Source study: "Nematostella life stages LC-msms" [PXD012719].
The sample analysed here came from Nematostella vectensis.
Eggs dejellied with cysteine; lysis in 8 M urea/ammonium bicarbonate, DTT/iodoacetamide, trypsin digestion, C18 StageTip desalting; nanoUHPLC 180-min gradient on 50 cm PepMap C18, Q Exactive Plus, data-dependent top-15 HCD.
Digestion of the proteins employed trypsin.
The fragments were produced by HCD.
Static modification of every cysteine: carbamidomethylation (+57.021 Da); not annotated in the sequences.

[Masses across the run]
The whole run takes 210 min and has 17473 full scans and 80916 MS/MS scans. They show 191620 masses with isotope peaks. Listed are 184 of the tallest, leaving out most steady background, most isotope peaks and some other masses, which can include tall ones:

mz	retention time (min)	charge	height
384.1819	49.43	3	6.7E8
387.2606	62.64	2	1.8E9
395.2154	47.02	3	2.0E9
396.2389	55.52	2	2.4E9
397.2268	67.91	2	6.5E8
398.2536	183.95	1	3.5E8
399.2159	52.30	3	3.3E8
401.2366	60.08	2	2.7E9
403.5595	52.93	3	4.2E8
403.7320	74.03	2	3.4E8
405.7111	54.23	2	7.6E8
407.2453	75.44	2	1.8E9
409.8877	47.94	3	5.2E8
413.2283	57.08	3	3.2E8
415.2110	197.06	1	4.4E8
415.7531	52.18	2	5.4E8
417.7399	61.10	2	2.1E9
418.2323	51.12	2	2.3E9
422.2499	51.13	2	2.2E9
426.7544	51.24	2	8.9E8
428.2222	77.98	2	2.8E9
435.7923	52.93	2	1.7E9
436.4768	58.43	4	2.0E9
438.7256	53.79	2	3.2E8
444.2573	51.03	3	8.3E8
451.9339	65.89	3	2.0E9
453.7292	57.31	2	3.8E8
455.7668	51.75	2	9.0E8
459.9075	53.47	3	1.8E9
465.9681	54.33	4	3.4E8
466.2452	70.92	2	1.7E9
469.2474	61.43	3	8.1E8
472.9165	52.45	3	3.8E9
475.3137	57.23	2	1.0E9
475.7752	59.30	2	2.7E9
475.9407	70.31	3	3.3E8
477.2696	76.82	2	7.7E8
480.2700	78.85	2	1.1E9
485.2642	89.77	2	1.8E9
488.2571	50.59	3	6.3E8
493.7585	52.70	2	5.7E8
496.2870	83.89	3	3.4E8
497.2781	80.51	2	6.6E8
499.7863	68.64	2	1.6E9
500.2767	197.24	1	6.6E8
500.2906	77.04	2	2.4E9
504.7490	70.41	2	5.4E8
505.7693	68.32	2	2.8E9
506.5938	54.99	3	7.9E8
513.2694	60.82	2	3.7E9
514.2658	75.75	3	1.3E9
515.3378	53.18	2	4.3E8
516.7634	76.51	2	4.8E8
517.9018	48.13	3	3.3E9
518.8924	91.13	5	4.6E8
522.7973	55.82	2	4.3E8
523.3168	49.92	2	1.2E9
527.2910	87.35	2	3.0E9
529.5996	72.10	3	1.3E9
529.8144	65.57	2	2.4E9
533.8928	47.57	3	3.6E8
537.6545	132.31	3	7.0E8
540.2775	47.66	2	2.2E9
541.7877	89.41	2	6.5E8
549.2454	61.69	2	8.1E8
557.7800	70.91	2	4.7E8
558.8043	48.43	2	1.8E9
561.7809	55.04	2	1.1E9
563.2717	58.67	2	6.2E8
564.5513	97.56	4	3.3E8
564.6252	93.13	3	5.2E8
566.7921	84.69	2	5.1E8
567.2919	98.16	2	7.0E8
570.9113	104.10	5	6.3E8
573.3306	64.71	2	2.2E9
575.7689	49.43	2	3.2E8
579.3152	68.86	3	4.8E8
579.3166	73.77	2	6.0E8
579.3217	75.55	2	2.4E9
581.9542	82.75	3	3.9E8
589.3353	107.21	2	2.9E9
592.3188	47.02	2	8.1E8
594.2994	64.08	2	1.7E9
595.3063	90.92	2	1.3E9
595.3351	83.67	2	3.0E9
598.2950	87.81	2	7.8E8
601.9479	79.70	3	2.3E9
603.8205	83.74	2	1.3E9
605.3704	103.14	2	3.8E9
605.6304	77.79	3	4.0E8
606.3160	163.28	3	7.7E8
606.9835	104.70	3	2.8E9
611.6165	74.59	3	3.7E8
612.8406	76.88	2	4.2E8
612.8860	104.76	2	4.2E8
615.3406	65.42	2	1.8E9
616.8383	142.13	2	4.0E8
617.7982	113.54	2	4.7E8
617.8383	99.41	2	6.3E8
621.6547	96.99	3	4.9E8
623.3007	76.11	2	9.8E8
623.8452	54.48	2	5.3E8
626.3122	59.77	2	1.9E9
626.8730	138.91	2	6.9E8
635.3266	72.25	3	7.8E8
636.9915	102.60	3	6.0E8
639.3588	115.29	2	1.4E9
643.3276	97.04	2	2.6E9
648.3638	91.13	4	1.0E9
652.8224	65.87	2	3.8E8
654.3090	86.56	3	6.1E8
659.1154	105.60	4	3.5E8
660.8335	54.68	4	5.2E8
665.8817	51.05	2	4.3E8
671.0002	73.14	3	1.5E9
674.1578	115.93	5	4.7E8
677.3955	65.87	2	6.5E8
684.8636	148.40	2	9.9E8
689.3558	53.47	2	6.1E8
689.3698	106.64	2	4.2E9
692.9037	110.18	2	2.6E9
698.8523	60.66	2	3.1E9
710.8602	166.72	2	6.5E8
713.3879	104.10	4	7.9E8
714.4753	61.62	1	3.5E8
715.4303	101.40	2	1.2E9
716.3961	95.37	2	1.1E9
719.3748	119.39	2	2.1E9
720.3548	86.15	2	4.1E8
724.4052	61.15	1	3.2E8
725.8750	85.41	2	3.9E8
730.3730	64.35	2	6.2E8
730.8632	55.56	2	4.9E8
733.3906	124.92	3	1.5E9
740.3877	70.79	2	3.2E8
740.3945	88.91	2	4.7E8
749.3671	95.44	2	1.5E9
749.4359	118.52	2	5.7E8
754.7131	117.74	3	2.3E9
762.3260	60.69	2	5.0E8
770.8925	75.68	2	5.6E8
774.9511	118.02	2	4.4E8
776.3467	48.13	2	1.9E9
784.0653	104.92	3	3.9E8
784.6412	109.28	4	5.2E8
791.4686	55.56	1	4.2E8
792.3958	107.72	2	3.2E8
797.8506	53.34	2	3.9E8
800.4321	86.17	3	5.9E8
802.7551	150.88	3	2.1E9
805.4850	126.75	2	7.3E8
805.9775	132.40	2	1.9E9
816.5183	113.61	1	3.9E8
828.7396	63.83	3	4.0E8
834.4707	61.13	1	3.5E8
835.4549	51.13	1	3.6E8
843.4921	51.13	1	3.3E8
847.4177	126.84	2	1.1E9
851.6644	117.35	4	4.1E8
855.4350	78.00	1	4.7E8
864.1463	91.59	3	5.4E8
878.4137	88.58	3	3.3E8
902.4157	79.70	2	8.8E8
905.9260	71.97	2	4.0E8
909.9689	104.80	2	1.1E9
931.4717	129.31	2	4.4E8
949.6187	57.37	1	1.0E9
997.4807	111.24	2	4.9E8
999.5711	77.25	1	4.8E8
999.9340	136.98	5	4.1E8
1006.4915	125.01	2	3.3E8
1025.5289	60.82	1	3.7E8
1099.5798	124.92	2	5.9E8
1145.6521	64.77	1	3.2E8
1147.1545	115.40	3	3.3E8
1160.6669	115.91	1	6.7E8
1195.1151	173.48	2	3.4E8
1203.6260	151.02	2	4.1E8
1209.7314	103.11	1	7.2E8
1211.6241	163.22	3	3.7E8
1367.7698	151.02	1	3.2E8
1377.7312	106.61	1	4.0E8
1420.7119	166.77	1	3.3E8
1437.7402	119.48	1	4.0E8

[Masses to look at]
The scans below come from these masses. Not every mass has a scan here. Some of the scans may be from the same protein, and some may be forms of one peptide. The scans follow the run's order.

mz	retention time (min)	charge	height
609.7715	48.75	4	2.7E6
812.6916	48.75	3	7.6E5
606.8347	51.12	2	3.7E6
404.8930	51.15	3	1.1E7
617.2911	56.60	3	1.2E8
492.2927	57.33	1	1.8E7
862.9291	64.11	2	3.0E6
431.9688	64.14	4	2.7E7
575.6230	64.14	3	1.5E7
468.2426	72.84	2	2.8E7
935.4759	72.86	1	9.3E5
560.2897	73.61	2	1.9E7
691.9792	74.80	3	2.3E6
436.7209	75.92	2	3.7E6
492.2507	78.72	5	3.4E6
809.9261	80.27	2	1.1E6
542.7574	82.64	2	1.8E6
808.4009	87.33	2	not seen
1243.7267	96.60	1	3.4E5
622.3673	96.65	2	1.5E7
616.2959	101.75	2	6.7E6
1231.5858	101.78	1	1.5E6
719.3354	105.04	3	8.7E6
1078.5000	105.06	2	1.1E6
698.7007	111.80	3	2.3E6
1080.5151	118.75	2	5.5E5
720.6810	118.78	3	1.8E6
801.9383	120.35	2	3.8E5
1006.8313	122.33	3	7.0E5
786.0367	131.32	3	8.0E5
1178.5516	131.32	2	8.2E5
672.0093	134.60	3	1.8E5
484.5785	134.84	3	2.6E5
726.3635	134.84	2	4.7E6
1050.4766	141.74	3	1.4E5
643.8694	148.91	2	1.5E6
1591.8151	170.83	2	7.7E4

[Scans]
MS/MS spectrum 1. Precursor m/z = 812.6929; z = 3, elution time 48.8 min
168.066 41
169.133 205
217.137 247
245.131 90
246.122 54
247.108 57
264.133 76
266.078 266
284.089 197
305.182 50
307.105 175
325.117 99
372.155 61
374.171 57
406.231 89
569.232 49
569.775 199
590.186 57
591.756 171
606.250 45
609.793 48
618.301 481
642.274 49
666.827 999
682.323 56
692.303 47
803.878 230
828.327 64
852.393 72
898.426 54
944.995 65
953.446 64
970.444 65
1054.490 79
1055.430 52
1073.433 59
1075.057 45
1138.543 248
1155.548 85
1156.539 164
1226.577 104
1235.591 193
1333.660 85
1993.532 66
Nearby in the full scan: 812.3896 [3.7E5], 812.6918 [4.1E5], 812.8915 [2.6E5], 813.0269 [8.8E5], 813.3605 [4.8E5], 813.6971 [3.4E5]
Best candidate: LMEMHGEASSHATTTTTDETGTK (0.99)
Protein: Small ribosomal subunit protein eS1 (v1g242621, A7S3J7)
Interpreted peaks:
305.18 → y3
406.23 → y4
852.39 → y8
953.45 → y9
1054.49 → y10
1155.55 → y11
1226.58 → y12
682.32 → y13^2
245.13 → b2
374.17 → b3
642.27 → b5
828.33 → b7
1073.43 → b10
1055.43 → b10-18
217.14 → a2

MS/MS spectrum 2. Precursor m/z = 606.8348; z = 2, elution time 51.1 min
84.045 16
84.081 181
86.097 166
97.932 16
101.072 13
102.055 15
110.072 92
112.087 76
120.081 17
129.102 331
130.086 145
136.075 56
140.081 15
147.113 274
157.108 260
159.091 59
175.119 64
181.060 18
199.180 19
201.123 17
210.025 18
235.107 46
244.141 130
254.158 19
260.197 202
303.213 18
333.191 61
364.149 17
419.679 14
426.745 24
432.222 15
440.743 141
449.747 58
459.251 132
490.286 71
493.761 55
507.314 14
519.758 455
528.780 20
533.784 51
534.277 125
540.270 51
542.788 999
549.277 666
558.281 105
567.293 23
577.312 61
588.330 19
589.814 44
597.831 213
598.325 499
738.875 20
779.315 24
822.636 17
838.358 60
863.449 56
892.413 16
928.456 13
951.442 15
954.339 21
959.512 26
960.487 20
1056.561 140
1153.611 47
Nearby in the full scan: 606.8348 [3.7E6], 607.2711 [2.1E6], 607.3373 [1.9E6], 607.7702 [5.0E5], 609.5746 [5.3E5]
Best candidate: RPPRPFEWK (0.95)
Protein: Uncharacterized protein (NEMVEDRAFT_v1g243450, A7S7W7)
Interpreted peaks:
147.11 → y1
333.19 → y2
959.51 → y7
1056.56 → y8
528.78 → y8^2
254.16 → b2
507.31 → b4
440.74 → b7^2
533.78 → b8^2
129.10 → y1-18
130.09 → y1-17
490.29 → b4-17
863.45 → b7-17
597.83 → prec-18^2
598.33 → prec-17^2
84.05 → Imm-E-18
84.08 → Imm-K-17
102.06 → Imm-E
112.09 → Imm-R-17
120.08 → Imm-F
159.09 → Imm-W

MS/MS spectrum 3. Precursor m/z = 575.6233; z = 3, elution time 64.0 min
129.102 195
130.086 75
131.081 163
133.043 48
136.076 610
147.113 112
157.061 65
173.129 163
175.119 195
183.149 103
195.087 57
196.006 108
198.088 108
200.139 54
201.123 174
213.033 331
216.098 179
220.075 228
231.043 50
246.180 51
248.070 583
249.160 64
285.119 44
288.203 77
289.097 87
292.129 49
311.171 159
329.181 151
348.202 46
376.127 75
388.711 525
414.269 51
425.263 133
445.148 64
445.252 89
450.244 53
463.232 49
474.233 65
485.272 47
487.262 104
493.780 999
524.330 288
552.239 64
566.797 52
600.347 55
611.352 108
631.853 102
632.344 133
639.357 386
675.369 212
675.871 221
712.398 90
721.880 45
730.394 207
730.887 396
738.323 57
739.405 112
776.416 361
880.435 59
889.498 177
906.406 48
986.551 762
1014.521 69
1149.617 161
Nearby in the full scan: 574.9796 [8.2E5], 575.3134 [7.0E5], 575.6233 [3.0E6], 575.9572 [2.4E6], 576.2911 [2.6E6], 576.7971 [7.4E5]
Best candidate: SCQSIYPLHDVHIR (0.99)
Protein: Small ribosomal subunit protein eS1 (v1g242621, A7S3J7)
Interpreted peaks:
175.12 → y1
288.20 → y2
425.26 → y3
524.33 → y4
639.36 → y5
776.42 → y6
388.71 → y6^2
889.50 → y7
445.25 → y7^2
986.55 → y8
493.78 → y8^2
1149.62 → y9
631.85 → y10^2
675.37 → y11^2
739.41 → y12^2
248.07 → b2
376.13 → b3
566.80 → y9-17^2
730.39 → y12-18^2
730.89 → y12-17^2
445.15 → b4-18
220.08 → a2
173.13 → internal SI-28
198.09 → internal QS-18
201.12 → internal SI
216.10 → internal QS
289.10 → internal CQ
311.17 → internal QSI-18
329.18 → internal QSI
348.20 → internal PLH
463.23 → internal PLHD
133.04 → Imm-C(cam)
136.08 → Imm-Y
675.87 → y11^2 isotope

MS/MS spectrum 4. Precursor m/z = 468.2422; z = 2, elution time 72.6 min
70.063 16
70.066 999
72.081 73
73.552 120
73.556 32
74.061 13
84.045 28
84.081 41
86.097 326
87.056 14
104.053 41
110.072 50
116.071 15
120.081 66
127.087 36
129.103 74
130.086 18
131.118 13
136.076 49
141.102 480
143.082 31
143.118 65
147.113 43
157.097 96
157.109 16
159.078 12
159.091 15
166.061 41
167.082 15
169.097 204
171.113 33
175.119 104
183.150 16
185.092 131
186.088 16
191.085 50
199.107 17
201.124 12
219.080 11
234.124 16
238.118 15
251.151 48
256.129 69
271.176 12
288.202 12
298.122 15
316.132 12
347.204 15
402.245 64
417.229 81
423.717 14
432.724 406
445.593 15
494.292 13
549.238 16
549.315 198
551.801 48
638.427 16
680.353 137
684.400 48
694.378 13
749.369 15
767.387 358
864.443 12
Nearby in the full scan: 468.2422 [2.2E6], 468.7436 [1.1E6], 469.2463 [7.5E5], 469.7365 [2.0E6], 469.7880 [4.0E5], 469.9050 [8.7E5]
Best candidate: APSMFNIR (0.99)
Protein: Small ribosomal subunit protein eS1 (v1g242621, A7S3J7)
Interpreted peaks:
175.12 → y1
288.20 → y2
402.25 → y3
549.32 → y4
680.35 → y5
767.39 → y6
864.44 → y7
432.72 → y7^2
169.10 → b2
256.13 → b3
157.11 → y1-18
271.18 → y2-17
749.37 → y6-18
423.72 → y7-18^2
238.12 → b3-18
141.10 → a2
157.10 → internal PS-28
167.08 → internal PS-18
185.09 → internal PS
191.09 → internal SM-28
219.08 → internal SM
298.12 → internal PSM-18
316.13 → internal PSM
70.07 → Imm-P
86.10 → Imm-L/I
87.06 → Imm-N
104.05 → Imm-M
120.08 → Imm-F

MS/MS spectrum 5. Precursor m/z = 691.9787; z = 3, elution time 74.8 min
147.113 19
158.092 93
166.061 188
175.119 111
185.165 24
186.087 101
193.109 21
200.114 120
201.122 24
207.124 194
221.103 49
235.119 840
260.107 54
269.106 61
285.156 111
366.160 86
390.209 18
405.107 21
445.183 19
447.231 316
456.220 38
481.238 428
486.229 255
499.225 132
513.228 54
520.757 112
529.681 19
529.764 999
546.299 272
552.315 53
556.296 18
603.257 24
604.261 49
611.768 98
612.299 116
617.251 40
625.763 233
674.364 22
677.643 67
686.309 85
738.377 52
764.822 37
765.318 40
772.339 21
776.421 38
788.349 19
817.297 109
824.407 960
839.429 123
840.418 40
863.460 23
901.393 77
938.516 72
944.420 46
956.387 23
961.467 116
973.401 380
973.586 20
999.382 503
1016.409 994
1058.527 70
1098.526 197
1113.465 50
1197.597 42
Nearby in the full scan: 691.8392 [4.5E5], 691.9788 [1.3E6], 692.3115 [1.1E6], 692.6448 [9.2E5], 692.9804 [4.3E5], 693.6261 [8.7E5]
Best candidate: (+43.01)-RPSDICEDPHMFVGGASR (0.75) or something unlisted (0.25)
Protein: Uncharacterized protein (NEMVEDRAFT_v1g243450, A7S7W7), if the peptide is right
Interpreted peaks:
175.12 → y1
390.21 → y4
447.23 → y5
546.30 → y6
824.41 → y8
961.47 → y9
481.24 → y9^2
1058.53 → y10
529.76 → y10^2
788.35 → y14^2
200.11 → b1
499.23 → b4
772.34 → b6
1016.41 → b8
1113.47 → b9
625.76 → b10^2
764.82 → b12^2
158.09 → y1-17
520.76 → y10-18^2
999.38 → b8-17
617.25 → b10-17^2
686.31 → prec-17^3
186.09 → internal GGA
207.12 → internal PH-28
235.12 → internal PH
269.11 → internal HM
285.16 → internal VGGA
366.16 → internal PHM
405.11 → internal CED
513.23 → internal PHMF
612.30 → internal PHMFV
765.32 → b12^2 isotope

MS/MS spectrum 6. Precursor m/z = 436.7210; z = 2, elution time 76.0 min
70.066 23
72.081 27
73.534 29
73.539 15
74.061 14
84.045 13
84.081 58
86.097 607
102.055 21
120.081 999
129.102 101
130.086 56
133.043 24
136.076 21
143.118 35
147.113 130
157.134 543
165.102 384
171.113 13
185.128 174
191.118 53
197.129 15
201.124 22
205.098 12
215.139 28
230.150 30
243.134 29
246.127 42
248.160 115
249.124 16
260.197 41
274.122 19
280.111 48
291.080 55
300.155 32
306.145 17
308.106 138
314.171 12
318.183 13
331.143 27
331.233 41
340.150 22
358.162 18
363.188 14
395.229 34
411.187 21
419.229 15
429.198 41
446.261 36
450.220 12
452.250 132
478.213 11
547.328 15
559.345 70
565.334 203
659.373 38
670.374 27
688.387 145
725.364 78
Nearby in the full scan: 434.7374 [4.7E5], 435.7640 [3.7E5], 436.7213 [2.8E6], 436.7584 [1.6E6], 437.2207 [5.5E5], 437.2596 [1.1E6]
Best candidate: FCIGFTK (0.99)
Protein: Small ribosomal subunit protein eS1 (v1g242621, A7S3J7)
Interpreted peaks:
147.11 → y1
248.16 → y2
395.23 → y3
452.25 → y4
565.33 → y5
725.36 → y6
363.19 → y6^2
308.11 → b2
478.21 → b4
129.10 → y1-18
130.09 → y1-17
230.15 → y2-18
547.33 → y5-18
280.11 → a2
450.22 → a4
143.12 → internal IG-28
171.11 → internal IG
205.10 → internal GF
246.13 → internal CI-28
249.12 → internal FT
274.12 → internal CI
306.15 → internal GFT
318.18 → internal IGF
331.14 → internal CIG
419.23 → internal IGFT
74.06 → Imm-T
84.08 → Imm-K-17
86.10 → Imm-L/I
120.08 → Imm-F
133.04 → Imm-C(cam)

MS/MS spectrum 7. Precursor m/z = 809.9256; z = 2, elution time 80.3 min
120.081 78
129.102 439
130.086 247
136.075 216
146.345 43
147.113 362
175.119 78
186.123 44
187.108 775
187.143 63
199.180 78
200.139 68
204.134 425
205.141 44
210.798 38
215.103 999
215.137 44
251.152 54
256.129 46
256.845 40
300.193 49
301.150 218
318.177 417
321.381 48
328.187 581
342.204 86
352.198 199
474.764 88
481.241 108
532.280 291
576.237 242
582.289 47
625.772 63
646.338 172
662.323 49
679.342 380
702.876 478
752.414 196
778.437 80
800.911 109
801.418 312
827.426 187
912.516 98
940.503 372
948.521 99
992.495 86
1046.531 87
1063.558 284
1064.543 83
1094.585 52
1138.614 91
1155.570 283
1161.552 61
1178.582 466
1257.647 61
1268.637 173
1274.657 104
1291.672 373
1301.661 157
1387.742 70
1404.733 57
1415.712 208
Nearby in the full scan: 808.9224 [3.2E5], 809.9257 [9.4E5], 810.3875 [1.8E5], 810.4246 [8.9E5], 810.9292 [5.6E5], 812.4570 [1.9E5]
Best candidate: DVIIDDRLPTYNGK (0.99)
Protein: Uncharacterized protein (NEMVEDRAFT_v1g243450, A7S7W7)
Interpreted peaks:
147.11 → y1
204.13 → y2
318.18 → y3
481.24 → y4
582.29 → y5
679.34 → y6
948.52 → y8
474.76 → y8^2
1063.56 → y9
532.28 → y9^2
1178.58 → y10
1291.67 → y11
646.34 → y11^2
1404.73 → y12
702.88 → y12^2
752.41 → y13^2
215.10 → b2
328.19 → b3
827.43 → b7
940.50 → b8
1138.61 → b10
1301.66 → b11
1415.71 → b12
129.10 → y1-18
130.09 → y1-17
186.12 → y2-18
301.15 → y3-17
662.32 → y6-17
1046.53 → y9-17
1161.55 → y10-17
187.11 → a2
300.19 → a3
912.52 → a8
800.91 → prec-18^2
801.42 → prec-17^2
342.20 → internal IID
136.08 → Imm-Y

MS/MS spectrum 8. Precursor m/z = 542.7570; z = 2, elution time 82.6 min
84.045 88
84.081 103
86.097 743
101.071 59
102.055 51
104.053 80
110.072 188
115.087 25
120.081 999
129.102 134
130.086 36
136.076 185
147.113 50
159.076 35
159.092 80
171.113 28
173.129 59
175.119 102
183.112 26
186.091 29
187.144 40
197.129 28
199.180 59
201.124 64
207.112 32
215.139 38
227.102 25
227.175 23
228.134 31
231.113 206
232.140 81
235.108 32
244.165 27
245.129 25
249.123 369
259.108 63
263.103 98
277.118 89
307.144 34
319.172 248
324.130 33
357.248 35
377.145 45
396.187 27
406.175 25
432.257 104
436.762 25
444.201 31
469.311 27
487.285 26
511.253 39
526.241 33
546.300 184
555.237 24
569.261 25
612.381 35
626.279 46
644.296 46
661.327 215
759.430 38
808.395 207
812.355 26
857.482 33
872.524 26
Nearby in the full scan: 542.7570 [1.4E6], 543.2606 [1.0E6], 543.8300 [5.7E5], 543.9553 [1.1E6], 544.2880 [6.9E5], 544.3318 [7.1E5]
Best candidate: EFFDNLSGR (0.99)
Protein: Uncharacterized protein (NEMVEDRAFT_v1g243450, A7S7W7)
Interpreted peaks:
175.12 → y1
232.14 → y2
319.17 → y3
432.26 → y4
546.30 → y5
661.33 → y6
808.40 → y7
277.12 → b2
644.30 → y6-17
259.11 → b2-18
406.18 → b3-18
102.06 → a1
249.12 → a2
173.13 → internal LS-28
183.11 → internal LS-18
201.12 → internal LS
228.13 → internal NL
235.11 → internal FD-28
263.10 → internal FD
377.15 → internal FDN
84.05 → Imm-E-18
86.10 → Imm-L/I
120.08 → Imm-F

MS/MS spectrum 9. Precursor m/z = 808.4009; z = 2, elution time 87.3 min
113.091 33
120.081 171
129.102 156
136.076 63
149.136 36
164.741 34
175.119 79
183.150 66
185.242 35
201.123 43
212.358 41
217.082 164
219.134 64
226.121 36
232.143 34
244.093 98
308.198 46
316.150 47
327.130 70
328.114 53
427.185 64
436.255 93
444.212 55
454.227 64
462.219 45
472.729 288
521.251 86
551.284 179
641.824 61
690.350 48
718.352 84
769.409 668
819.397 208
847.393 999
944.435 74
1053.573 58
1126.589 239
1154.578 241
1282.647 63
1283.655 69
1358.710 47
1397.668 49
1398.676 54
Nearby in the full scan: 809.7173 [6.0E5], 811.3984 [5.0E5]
Best candidate: IDREGFEPPIQDTV (0.99)
Protein: Small ribosomal subunit protein eS1 (v1g242621, A7S3J7)
Interpreted peaks:
219.13 → y2
462.22 → y4
769.41 → y7
718.35 → b6
847.39 → b7
472.73 → b8^2
521.25 → b9^2
1154.58 → b10
1282.65 → b11
641.82 → b11^2
1397.67 → b12
316.15 → y3-18
444.21 → y4-18
201.12 → a2
819.40 → a7
1126.59 → a10
217.08 → internal DT
244.09 → internal QD
308.20 → internal PPI
436.26 → internal PPIQ
454.23 → internal PIQD
551.28 → internal PPIQD
120.08 → Imm-F
1283.66 → b11 isotope
1398.68 → b12 isotope

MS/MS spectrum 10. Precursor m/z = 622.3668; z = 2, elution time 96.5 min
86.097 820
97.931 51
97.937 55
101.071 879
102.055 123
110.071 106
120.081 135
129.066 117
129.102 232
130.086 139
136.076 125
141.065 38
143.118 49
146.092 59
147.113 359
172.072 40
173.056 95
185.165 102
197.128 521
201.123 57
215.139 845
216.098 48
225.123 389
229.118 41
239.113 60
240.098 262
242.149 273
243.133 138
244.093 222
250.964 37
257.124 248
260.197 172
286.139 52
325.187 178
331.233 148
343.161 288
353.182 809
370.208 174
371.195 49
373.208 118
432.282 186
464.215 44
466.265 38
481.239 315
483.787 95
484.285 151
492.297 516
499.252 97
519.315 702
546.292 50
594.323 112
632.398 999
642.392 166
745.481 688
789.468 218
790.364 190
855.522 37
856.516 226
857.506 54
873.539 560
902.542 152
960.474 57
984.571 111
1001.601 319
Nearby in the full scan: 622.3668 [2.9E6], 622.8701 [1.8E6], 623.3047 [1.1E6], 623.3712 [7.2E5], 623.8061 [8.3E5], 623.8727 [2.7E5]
Best candidate: ELQQILSTALK (0.99)
Protein: Uncharacterized protein (NEMVEDRAFT_v1g243450, A7S7W7)
Interpreted peaks:
147.11 → y1
260.20 → y2
331.23 → y3
432.28 → y4
519.32 → y5
632.40 → y6
745.48 → y7
873.54 → y8
1001.60 → y9
243.13 → b2
371.20 → b3
499.25 → b4
129.10 → y1-18
130.09 → y1-17
855.52 → y8-18
856.52 → y8-17
984.57 → y9-17
492.30 → y9-18^2
225.12 → b2-18
353.18 → b3-18
481.24 → b4-18
594.32 → b5-18
102.06 → a1
215.14 → a2
201.12 → internal LS
242.15 → internal LQ
257.12 → internal QQ
370.21 → internal LQQ
373.21 → internal LSTA
86.10 → Imm-L/I
101.07 → Imm-Q

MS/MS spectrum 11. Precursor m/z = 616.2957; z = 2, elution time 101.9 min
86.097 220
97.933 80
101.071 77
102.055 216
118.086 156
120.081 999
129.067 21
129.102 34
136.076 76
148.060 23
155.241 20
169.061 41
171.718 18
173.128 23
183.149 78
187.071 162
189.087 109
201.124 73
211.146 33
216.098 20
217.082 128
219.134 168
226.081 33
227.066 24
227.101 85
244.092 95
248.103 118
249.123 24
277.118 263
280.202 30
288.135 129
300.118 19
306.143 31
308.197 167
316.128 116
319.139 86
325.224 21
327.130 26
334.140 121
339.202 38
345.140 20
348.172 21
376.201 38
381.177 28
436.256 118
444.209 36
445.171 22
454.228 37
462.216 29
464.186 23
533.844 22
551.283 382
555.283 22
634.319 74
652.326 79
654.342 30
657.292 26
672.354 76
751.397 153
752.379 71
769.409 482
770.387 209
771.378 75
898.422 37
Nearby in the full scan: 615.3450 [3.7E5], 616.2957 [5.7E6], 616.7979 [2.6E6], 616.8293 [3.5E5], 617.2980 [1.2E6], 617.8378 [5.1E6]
Compared with scan 9, this peptide measures about 384.21 Da lighter. The peaks in common include that scan's y2, y4 and y7. Shifted by that mass: that scan's b6 to 334.14 (b3 here), b11 to 898.42 (b8 here).
Best candidate: EGFEPPIQDTV (0.99)
Protein: Small ribosomal subunit protein eS1 (v1g242621, A7S3J7)
Interpreted peaks:
118.09 → y1
219.13 → y2
462.22 → y4
672.35 → y6
769.41 → y7
187.07 → b2
334.14 → b3
657.29 → b6
770.39 → b7
898.42 → b8
201.12 → y2-18
444.21 → y4-18
654.34 → y6-18
751.40 → y7-18
752.38 → y7-17
169.06 → b2-18
316.13 → b3-18
445.17 → b4-18
102.06 → a1
306.14 → a3
183.15 → internal PI-28
189.09 → internal DT-28
211.15 → internal PI
216.10 → internal QD-28
217.08 → internal DT
227.10 → internal EP
244.09 → internal QD
249.12 → internal FE-28
277.12 → internal FE
308.20 → internal PPI
327.13 → internal QDT-18
339.20 → internal PIQ
345.14 → internal QDT
436.26 → internal PPIQ
454.23 → internal PIQD
551.28 → internal PPIQD
652.33 → internal PPIQDT
86.10 → Imm-L/I
101.07 → Imm-Q
120.08 → Imm-F

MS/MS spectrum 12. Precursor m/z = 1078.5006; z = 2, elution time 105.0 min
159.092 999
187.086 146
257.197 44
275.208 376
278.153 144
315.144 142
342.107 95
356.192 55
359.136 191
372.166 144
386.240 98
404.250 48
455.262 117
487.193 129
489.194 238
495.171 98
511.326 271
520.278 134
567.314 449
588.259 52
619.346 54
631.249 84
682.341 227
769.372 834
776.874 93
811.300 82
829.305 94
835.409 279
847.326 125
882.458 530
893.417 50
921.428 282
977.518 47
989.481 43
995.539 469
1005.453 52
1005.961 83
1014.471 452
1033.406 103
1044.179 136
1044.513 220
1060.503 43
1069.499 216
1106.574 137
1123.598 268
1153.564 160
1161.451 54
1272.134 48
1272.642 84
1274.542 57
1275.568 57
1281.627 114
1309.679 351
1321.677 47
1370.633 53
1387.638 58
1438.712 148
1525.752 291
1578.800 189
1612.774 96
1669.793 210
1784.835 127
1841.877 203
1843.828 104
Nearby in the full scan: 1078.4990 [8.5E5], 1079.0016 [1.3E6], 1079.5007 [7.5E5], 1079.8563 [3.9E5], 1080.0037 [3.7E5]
Best candidate: GAWGDGSSEWQLLSDYEKK (0.99)
Protein: Uncharacterized protein (NEMVEDRAFT_v1g243450, A7S7W7)
Interpreted peaks:
275.21 → y2
404.25 → y3
567.31 → y4
682.34 → y5
769.37 → y6
882.46 → y7
995.54 → y8
1123.60 → y9
1309.68 → y10
1438.71 → y11
1525.75 → y12
1612.77 → y13
1669.79 → y14
835.41 → y14^2
1784.84 → y15
921.43 → y16^2
1014.47 → y17^2
315.14 → b3
372.17 → b4
487.19 → b5
631.25 → b7
847.33 → b9
1033.41 → b10
1161.45 → b11
1274.54 → b12
1387.64 → b13
1005.45 → b18^2
257.20 → y2-18
386.24 → y3-18
977.52 → y8-18
1106.57 → y9-17
1005.96 → y17-17^2
829.31 → b9-18
1069.50 → prec-18^2
359.14 → internal WGD
495.17 → internal SDYE
159.09 → Imm-W

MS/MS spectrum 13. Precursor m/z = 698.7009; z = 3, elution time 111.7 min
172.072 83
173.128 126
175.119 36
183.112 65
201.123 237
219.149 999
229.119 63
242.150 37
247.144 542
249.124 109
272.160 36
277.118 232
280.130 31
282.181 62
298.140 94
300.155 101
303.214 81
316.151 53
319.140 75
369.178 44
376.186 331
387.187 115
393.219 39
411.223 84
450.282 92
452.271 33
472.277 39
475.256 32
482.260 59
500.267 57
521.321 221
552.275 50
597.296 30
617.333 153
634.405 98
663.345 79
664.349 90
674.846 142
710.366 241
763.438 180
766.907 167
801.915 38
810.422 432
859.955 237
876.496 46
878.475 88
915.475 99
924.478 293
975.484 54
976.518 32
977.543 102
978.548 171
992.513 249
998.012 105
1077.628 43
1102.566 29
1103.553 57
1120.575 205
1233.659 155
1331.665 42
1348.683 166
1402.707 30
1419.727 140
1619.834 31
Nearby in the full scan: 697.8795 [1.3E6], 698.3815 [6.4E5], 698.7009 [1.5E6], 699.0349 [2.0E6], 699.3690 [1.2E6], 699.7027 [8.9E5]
Best candidate: VFEVSLADLQNDEIAFRK (0.99)
Protein: Small ribosomal subunit protein eS1 (v1g242621, A7S3J7)
Interpreted peaks:
303.21 → y2
450.28 → y3
521.32 → y4
634.41 → y5
763.44 → y6
878.48 → y7
992.51 → y8
1120.58 → y9
1233.66 → y10
617.33 → y10^2
1348.68 → y11
674.85 → y11^2
1419.73 → y12
710.37 → y12^2
766.91 → y13^2
1619.83 → y14
810.42 → y14^2
859.96 → y15^2
924.48 → y16^2
998.01 → y17^2
247.14 → b2
376.19 → b3
475.26 → b4
1102.57 → b10
975.48 → y8-17
1103.55 → y9-17
552.28 → y9-17^2
1402.71 → y12-17
801.92 → y14-17^2
915.48 → y16-18^2
219.15 → a2
173.13 → internal SL-28
183.11 → internal SL-18
201.12 → internal SL
229.12 → internal EV
242.15 → internal LQ
249.12 → internal FE-28
272.16 → internal SLA
277.12 → internal FE
298.14 → internal EVS-18
300.16 → internal LAD
316.15 → internal EVS
387.19 → internal SLAD

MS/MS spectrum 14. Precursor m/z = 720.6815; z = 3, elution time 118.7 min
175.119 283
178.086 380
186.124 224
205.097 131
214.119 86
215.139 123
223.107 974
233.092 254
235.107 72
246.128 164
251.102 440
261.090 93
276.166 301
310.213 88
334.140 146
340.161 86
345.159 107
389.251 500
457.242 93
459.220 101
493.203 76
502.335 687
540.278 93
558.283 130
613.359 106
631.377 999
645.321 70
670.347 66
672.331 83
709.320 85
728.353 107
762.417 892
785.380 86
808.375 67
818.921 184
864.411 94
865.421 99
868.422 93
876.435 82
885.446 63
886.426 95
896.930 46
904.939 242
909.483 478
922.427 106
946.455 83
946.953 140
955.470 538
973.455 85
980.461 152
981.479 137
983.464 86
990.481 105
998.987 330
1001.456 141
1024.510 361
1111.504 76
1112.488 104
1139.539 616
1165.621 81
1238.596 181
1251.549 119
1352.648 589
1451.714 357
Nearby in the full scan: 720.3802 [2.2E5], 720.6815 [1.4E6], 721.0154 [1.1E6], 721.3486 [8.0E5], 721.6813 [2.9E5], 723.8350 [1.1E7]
Best candidate: YSTGDGKVNVDDFMEILTR (0.99)
Protein: Uncharacterized protein (NEMVEDRAFT_v1g243450, A7S7W7)
Interpreted peaks:
175.12 → y1
276.17 → y2
389.25 → y3
502.34 → y4
631.38 → y5
762.42 → y6
909.48 → y7
1024.51 → y8
1139.54 → y9
1238.60 → y10
1352.65 → y11
1451.71 → y12
818.92 → y14^2
876.44 → y15^2
904.94 → y16^2
955.47 → y17^2
998.99 → y18^2
251.10 → b2
709.32 → b7
808.38 → b8
922.43 → b9
1251.55 → b12
186.12 → y3-18^2
946.46 → y17-18^2
946.95 → y17-17^2
990.48 → y18-17^2
233.09 → b2-18
334.14 → b3-18
223.11 → a2
214.12 → internal VN
215.14 → internal LT
261.09 → internal ME

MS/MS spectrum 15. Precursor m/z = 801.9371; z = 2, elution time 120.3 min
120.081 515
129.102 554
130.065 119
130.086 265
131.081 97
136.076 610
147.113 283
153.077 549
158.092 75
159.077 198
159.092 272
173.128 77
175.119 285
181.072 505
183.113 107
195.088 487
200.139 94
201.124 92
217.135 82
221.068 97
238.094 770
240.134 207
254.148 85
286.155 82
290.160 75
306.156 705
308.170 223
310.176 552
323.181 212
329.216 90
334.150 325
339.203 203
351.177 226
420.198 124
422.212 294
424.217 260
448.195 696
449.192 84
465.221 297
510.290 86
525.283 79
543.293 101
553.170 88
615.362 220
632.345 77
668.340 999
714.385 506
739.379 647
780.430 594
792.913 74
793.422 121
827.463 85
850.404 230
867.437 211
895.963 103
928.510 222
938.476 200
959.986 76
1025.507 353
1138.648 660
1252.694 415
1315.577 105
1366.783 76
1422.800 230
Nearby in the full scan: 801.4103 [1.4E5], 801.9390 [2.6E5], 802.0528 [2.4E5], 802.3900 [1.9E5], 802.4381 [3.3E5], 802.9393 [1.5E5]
Best candidate: (+43.01)-HGINPLTIGFSIYK (0.90)
Protein: Uncharacterized protein (NEMVEDRAFT_v1g243450, A7S7W7)
Interpreted peaks:
147.11 → y1
310.18 → y2
510.29 → y4
714.39 → y6
827.46 → y7
928.51 → y8
1138.65 → y10
1252.69 → y11
1422.80 → y13
181.07 → b1
238.09 → b2
351.18 → b3
465.22 → b4
129.10 → y1-18
130.09 → y1-17
448.20 → b4-17
153.08 → a1
323.18 → a3
793.42 → prec-17^2
173.13 → internal SI-28
183.11 → internal SI-18
201.12 → internal SI
120.08 → Imm-F
136.08 → Imm-Y

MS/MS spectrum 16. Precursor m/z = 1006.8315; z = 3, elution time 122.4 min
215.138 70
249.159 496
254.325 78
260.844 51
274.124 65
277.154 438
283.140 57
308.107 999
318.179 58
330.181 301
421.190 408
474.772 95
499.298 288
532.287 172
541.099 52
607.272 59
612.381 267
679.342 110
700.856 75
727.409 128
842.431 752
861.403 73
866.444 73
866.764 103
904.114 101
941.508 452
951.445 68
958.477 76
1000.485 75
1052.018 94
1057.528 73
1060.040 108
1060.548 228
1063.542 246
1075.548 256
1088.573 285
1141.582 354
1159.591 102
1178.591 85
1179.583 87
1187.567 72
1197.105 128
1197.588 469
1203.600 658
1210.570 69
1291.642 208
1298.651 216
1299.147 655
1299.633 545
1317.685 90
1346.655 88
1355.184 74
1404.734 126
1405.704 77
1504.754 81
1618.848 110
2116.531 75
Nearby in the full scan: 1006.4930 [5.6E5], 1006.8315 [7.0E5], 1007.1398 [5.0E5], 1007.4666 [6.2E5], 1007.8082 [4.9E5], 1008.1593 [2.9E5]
Best candidate: FCIWQYGEWKDVIIDDRLPTYNGK picked at isotope +2 (0.99)
Protein: Uncharacterized protein (NEMVEDRAFT_v1g243450, A7S7W7)
Interpreted peaks:
318.18 → y3
679.34 → y6
474.77 → y8^2
1063.54 → y9
532.29 → y9^2
1178.59 → y10
1291.64 → y11
1404.73 → y12
1618.85 → y14
1060.04 → y18^2
1141.58 → y19^2
1298.65 → y21^2
1355.18 → y22^2
308.11 → b2
421.19 → b3
607.27 → b4
1197.11 → y20-17^2
1346.66 → y22-17^2
1000.49 → prec-17^3
1060.55 → y18^2 isotope
1299.15 → y21^2 isotope

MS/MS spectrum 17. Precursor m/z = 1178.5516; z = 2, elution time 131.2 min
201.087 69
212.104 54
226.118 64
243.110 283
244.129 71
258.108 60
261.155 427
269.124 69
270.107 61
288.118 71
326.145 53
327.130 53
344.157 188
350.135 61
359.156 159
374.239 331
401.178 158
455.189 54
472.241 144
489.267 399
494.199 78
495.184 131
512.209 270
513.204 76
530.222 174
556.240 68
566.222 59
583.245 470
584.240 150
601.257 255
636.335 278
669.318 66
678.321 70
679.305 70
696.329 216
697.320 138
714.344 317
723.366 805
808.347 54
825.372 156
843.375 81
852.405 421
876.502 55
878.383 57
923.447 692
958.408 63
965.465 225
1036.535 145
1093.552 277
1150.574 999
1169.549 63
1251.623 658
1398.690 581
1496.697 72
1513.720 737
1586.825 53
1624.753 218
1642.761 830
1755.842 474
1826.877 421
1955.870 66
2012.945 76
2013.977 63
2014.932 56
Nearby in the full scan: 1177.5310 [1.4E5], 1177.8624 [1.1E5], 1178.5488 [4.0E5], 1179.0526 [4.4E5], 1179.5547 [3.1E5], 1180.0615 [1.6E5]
Best candidate: GGQTGEALEDFTGGLAESFDLNK (0.99)
Protein: Uncharacterized protein (NEMVEDRAFT_v1g243450, A7S7W7)
Interpreted peaks:
261.16 → y2
374.24 → y3
489.27 → y4
636.34 → y5
723.37 → y6
852.41 → y7
923.45 → y8
1036.54 → y9
1093.55 → y10
1150.57 → y11
1251.62 → y12
1398.69 → y13
1513.72 → y14
1642.76 → y15
1755.84 → y16
1826.88 → y17
2012.95 → y19
243.11 → b3
344.16 → b4
401.18 → b5
530.22 → b6
601.26 → b7
714.34 → b8
958.41 → b10
244.13 → y2-17
472.24 → y4-17
1496.70 → y14-17
1624.75 → y15-18
326.15 → b4-18
327.13 → b4-17
512.21 → b6-18
583.25 → b7-18
696.33 → b8-18
697.32 → b8-17
825.37 → b9-18
1169.55 → prec-18^2
201.09 → internal EA
258.11 → internal GEA
270.11 → internal TGE-18
288.12 → internal TGE
350.14 → internal SFD
359.16 → internal TGEA

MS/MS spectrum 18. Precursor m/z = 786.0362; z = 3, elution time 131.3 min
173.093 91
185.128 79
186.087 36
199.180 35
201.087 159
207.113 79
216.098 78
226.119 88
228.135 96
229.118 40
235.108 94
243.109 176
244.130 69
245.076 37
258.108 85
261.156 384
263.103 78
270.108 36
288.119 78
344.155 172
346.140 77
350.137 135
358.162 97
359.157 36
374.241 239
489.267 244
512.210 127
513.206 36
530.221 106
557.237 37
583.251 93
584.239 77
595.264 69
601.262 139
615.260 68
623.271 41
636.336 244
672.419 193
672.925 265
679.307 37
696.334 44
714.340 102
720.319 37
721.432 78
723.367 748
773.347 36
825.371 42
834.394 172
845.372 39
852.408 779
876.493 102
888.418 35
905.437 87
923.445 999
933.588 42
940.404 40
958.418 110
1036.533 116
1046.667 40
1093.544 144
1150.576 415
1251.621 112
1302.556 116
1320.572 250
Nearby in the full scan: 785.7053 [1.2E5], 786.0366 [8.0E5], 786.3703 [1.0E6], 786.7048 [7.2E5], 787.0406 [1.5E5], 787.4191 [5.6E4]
The same neutral mass as scan 17, in a different charge state and at about the same time. The peaks in common include that scan's y5, y6, y7, y8, y9, y10, y11 and y12.
Best candidate: GGQTGEALEDFTGGLAESFDLNK (0.99)
Protein: Uncharacterized protein (NEMVEDRAFT_v1g243450, A7S7W7)
Interpreted peaks:
261.16 → y2
374.24 → y3
489.27 → y4
636.34 → y5
723.37 → y6
852.41 → y7
923.45 → y8
1036.53 → y9
1093.54 → y10
1150.58 → y11
1251.62 → y12
243.11 → b3
344.16 → b4
530.22 → b6
601.26 → b7
714.34 → b8
958.42 → b10
1320.57 → b14
244.13 → y2-17
834.39 → y7-18
905.44 → y8-18
512.21 → b6-18
583.25 → b7-18
696.33 → b8-18
825.37 → b9-18
940.40 → b10-18
1302.56 → b14-18
173.09 → internal EA-28
185.13 → internal AL
186.09 → internal GQ
201.09 → internal EA
207.11 → internal SF-28
216.10 → internal TGG
228.14 → internal LN
229.12 → internal DL
235.11 → internal SF
245.08 → internal ED
258.11 → internal GEA
263.10 → internal DF
270.11 → internal TGE-18
288.12 → internal TGE
350.14 → internal SFD
358.16 → internal LED
359.16 → internal TGEA

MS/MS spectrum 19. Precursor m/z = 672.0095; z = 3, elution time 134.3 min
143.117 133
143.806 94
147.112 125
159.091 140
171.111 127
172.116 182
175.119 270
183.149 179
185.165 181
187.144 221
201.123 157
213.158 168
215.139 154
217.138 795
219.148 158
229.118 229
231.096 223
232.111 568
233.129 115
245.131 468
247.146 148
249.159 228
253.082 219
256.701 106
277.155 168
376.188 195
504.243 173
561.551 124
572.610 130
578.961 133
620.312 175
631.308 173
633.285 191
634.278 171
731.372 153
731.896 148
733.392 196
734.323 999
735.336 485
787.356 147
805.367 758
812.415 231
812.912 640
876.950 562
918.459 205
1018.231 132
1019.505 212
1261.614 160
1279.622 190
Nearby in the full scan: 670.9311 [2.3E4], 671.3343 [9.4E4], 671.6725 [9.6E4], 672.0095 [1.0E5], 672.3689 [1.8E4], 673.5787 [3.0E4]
Best candidate: MLFVEIPYTLATEEAER picked at isotope +2 (0.99)
Protein: COP9 signalosome complex subunit 6 (NEMVEDRAFT_v1g122914, A7SLN0)
Interpreted peaks:
175.12 → y1
504.24 → y4
633.29 → y5
734.32 → y6
805.37 → y7
918.46 → y8
1019.51 → y9
1279.62 → y11
245.13 → b2
620.31 → b5
733.39 → b6
787.36 → y7-18
1261.61 → y11-18
631.31 → y11-18^2
217.14 → a2
187.14 → internal TL-28
201.12 → internal VE-28
215.14 → internal TL
219.15 → internal FV-28
229.12 → internal VE
231.10 → internal TE
247.15 → internal FV
376.19 → internal FVE

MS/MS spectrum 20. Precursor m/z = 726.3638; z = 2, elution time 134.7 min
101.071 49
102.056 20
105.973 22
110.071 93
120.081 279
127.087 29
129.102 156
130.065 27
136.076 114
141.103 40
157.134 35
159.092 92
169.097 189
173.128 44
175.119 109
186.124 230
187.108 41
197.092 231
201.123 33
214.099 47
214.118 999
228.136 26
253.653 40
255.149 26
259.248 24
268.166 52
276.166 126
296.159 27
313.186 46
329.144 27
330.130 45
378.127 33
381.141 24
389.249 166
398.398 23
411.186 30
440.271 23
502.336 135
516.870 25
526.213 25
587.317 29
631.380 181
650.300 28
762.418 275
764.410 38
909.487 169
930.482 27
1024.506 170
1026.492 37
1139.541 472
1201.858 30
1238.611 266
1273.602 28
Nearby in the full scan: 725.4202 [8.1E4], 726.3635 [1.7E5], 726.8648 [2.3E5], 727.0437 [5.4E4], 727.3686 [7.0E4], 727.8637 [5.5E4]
Against scan 14, this peptide measures about 708.31 Da lighter. The peaks in common include scan 14's y3, y4, y5, y6, y7, y8, y9 and y10. Moved by the same mass: scan 14's b9 to 214.12 (b2 here).
Best candidate: VNVDDFMEILTR (0.99)
Protein: Uncharacterized protein (NEMVEDRAFT_v1g243450, A7S7W7)
Interpreted peaks:
175.12 → y1
276.17 → y2
389.25 → y3
502.34 → y4
631.38 → y5
762.42 → y6
909.49 → y7
1024.51 → y8
1139.54 → y9
1238.61 → y10
214.12 → b2
313.19 → b3
197.09 → b2-17
296.16 → b3-17
411.19 → b4-17
526.21 → b5-17
186.12 → a2
329.14 → internal NVD
330.13 → internal VDD
378.13 → internal DDF
102.06 → Imm-E
120.08 → Imm-F

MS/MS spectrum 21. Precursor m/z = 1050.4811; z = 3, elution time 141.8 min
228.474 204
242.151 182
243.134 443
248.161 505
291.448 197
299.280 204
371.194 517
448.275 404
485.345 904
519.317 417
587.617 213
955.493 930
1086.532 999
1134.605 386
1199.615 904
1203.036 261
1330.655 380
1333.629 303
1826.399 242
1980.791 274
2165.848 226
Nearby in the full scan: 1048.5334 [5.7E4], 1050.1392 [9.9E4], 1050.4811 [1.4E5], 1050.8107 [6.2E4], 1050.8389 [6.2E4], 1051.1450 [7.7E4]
Best candidate: TDIFKGDFYDQCNDVMLMCYLATVTK picked at isotope +1 (0.85) or something unlisted (0.15)
Protein: COP9 signalosome complex subunit 6 (NEMVEDRAFT_v1g122914, A7SLN0)
Interpreted peaks:
248.16 → y2
448.28 → y4
519.32 → y5
955.49 → y8
1086.53 → y9
1199.62 → y10
1330.66 → y11

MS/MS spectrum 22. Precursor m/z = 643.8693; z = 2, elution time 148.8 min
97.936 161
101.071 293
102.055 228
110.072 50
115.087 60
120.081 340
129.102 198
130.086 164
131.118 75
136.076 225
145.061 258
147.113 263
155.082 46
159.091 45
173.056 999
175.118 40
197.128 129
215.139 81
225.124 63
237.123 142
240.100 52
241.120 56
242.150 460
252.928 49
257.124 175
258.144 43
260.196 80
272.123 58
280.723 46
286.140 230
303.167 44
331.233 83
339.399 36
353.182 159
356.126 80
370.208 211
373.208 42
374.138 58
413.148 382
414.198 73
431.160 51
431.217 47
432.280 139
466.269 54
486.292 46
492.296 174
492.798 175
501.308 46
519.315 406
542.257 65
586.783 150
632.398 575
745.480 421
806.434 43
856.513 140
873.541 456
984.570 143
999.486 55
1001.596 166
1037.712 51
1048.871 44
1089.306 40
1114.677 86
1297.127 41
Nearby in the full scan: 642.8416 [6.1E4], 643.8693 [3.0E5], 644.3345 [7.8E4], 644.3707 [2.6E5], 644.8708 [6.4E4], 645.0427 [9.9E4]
Against scan 10, the neutral mass is about 43.00 Da heavier. The peaks in common include that scan's y2, y3, y4, y5, y6, y7, y8 and y9. Shifted by that mass: scan 10's b2 to 286.14, b3 to 414.20, b4 to 542.26.
Best candidate: (+43.01)-ELQQILSTALK (0.90)
Protein: Uncharacterized protein (NEMVEDRAFT_v1g243450, A7S7W7)
Interpreted peaks:
147.11 → y1
260.20 → y2
331.23 → y3
432.28 → y4
519.32 → y5
632.40 → y6
745.48 → y7
873.54 → y8
1001.60 → y9
501.31 → y9^2
1114.68 → y10
173.06 → b1
286.14 → b2
414.20 → b3
542.26 → b4
129.10 → y1-18
130.09 → y1-17
856.51 → y8-17
984.57 → y9-17
492.30 → y9-18^2
145.06 → a1
258.14 → a2
242.15 → internal LQ
257.12 → internal QQ
370.21 → internal LQQ
373.21 → internal LSTA
101.07 → Imm-Q
102.06 → Imm-E
492.80 → y9-18^2 isotope

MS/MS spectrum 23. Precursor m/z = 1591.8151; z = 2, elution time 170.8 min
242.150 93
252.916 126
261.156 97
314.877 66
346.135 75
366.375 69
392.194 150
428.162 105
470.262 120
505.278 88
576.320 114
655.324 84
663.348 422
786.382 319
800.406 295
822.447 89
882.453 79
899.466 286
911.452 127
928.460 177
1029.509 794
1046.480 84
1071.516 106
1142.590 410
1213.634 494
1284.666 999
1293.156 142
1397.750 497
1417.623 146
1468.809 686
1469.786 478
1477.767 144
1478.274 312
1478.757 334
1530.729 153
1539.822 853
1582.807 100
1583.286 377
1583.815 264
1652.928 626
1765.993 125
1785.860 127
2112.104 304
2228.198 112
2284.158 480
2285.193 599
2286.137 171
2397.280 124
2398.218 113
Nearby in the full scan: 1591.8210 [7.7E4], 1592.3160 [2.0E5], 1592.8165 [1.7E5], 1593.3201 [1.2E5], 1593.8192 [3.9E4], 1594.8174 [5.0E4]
Best candidate: LDIQQGMLGDCWLLAAIAALTQHSALMNK (0.99)
Protein: Uncharacterized protein (NEMVEDRAFT_v1g243450, A7S7W7)
Interpreted peaks:
261.16 → y2
392.19 → y3
505.28 → y4
576.32 → y5
663.35 → y6
800.41 → y7
928.46 → y8
1029.51 → y9
1142.59 → y10
1213.63 → y11
1284.67 → y12
1397.75 → y13
1468.81 → y14
1539.82 → y15
1652.93 → y16
1765.99 → y17
2112.10 → y19
2284.16 → y21
2397.28 → y22
1293.16 → y24^2
1477.77 → y27^2
470.26 → b4
786.38 → b7
899.47 → b8
1071.52 → b10
1417.62 → b12
1530.73 → b13
1785.86 → b16
911.45 → y8-17
882.45 → b8-17
1582.81 → prec-18^2
1583.29 → prec-17^2
242.15 → internal IQ
1478.27 → y27^2 isotope

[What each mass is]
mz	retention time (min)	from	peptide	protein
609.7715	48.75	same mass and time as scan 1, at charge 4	LMEMHGEASSHATTTTTDETGTK	v1g242621
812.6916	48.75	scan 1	LMEMHGEASSHATTTTTDETGTK	v1g242621
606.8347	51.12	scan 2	RPPRPFEWK	Uncharacterized protein (A7S7W7)
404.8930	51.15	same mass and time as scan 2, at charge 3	RPPRPFEWK	Uncharacterized protein (A7S7W7)
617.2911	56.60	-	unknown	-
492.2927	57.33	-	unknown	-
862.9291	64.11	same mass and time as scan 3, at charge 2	SCQSIYPLHDVHIR	v1g242621
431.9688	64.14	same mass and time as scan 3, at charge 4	SCQSIYPLHDVHIR	v1g242621
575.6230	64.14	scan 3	SCQSIYPLHDVHIR	v1g242621
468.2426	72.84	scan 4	APSMFNIR	v1g242621
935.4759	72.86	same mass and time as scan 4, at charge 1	APSMFNIR	v1g242621
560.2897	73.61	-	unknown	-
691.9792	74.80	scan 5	(+43.01)-RPSDICEDPHMFVGGASR (uncertain)	Uncharacterized protein (A7S7W7), if the peptide is right
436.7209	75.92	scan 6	FCIGFTK	v1g242621
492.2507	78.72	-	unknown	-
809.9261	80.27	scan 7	DVIIDDRLPTYNGK	Uncharacterized protein (A7S7W7)
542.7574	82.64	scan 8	EFFDNLSGR	Uncharacterized protein (A7S7W7)
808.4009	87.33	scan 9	IDREGFEPPIQDTV	v1g242621
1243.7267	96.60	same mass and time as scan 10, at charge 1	ELQQILSTALK	Uncharacterized protein (A7S7W7)
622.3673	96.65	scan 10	ELQQILSTALK	Uncharacterized protein (A7S7W7)
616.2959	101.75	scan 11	EGFEPPIQDTV	v1g242621
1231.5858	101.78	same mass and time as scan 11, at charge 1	EGFEPPIQDTV	v1g242621
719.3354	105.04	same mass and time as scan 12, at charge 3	GAWGDGSSEWQLLSDYEKK	Uncharacterized protein (A7S7W7)
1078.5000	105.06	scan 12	GAWGDGSSEWQLLSDYEKK	Uncharacterized protein (A7S7W7)
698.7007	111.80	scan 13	VFEVSLADLQNDEIAFRK	v1g242621
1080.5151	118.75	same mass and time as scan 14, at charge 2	YSTGDGKVNVDDFMEILTR	Uncharacterized protein (A7S7W7)
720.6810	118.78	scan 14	YSTGDGKVNVDDFMEILTR	Uncharacterized protein (A7S7W7)
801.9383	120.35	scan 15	(+43.01)-HGINPLTIGFSIYK	Uncharacterized protein (A7S7W7)
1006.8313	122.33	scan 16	FCIWQYGEWKDVIIDDRLPTYNGK picked at isotope +2	Uncharacterized protein (A7S7W7)
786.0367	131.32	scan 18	GGQTGEALEDFTGGLAESFDLNK	Uncharacterized protein (A7S7W7)
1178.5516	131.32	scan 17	GGQTGEALEDFTGGLAESFDLNK	Uncharacterized protein (A7S7W7)
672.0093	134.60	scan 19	MLFVEIPYTLATEEAER picked at isotope +2	COP9 signalosome complex subunit 6 (A7SLN0)
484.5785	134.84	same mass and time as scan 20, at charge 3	VNVDDFMEILTR	Uncharacterized protein (A7S7W7)
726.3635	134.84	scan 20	VNVDDFMEILTR	Uncharacterized protein (A7S7W7)
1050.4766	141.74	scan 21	TDIFKGDFYDQCNDVMLMCYLATVTK picked at isotope +1	COP9 signalosome complex subunit 6 (A7SLN0)
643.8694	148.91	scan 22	(+43.01)-ELQQILSTALK	Uncharacterized protein (A7S7W7)
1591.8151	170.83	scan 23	LDIQQGMLGDCWLLAAIAALTQHSALMNK	Uncharacterized protein (A7S7W7)

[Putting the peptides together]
- Scans 1, 3, 4, 6, 9, 11 and 13: 7 peptides of Small ribosomal subunit protein eS1 (v1g242621, A7S3J7). These scans cover residues 34-41, 65-82, 137-143, 199-212 and 227-263 of its 263 residues.
- Scans 2, 7, 8, 10, 12, 14, 15, 16, 17, 18, 20, 22 and 23: 11 peptides of Uncharacterized protein (NEMVEDRAFT_v1g243450, A7S7W7). These scans cover residues 37-45, 64-92, 113-136, 169-191, 272-290, 397-410, 515-523, 531-541 and 627-645 of its 678 residues. Scan 5 may belong here too.
- Scans 19 and 21: 2 peptides of COP9 signalosome complex subunit 6 (NEMVEDRAFT_v1g122914, A7SLN0). These scans cover residues 169-185 and 260-285 of its 315 residues.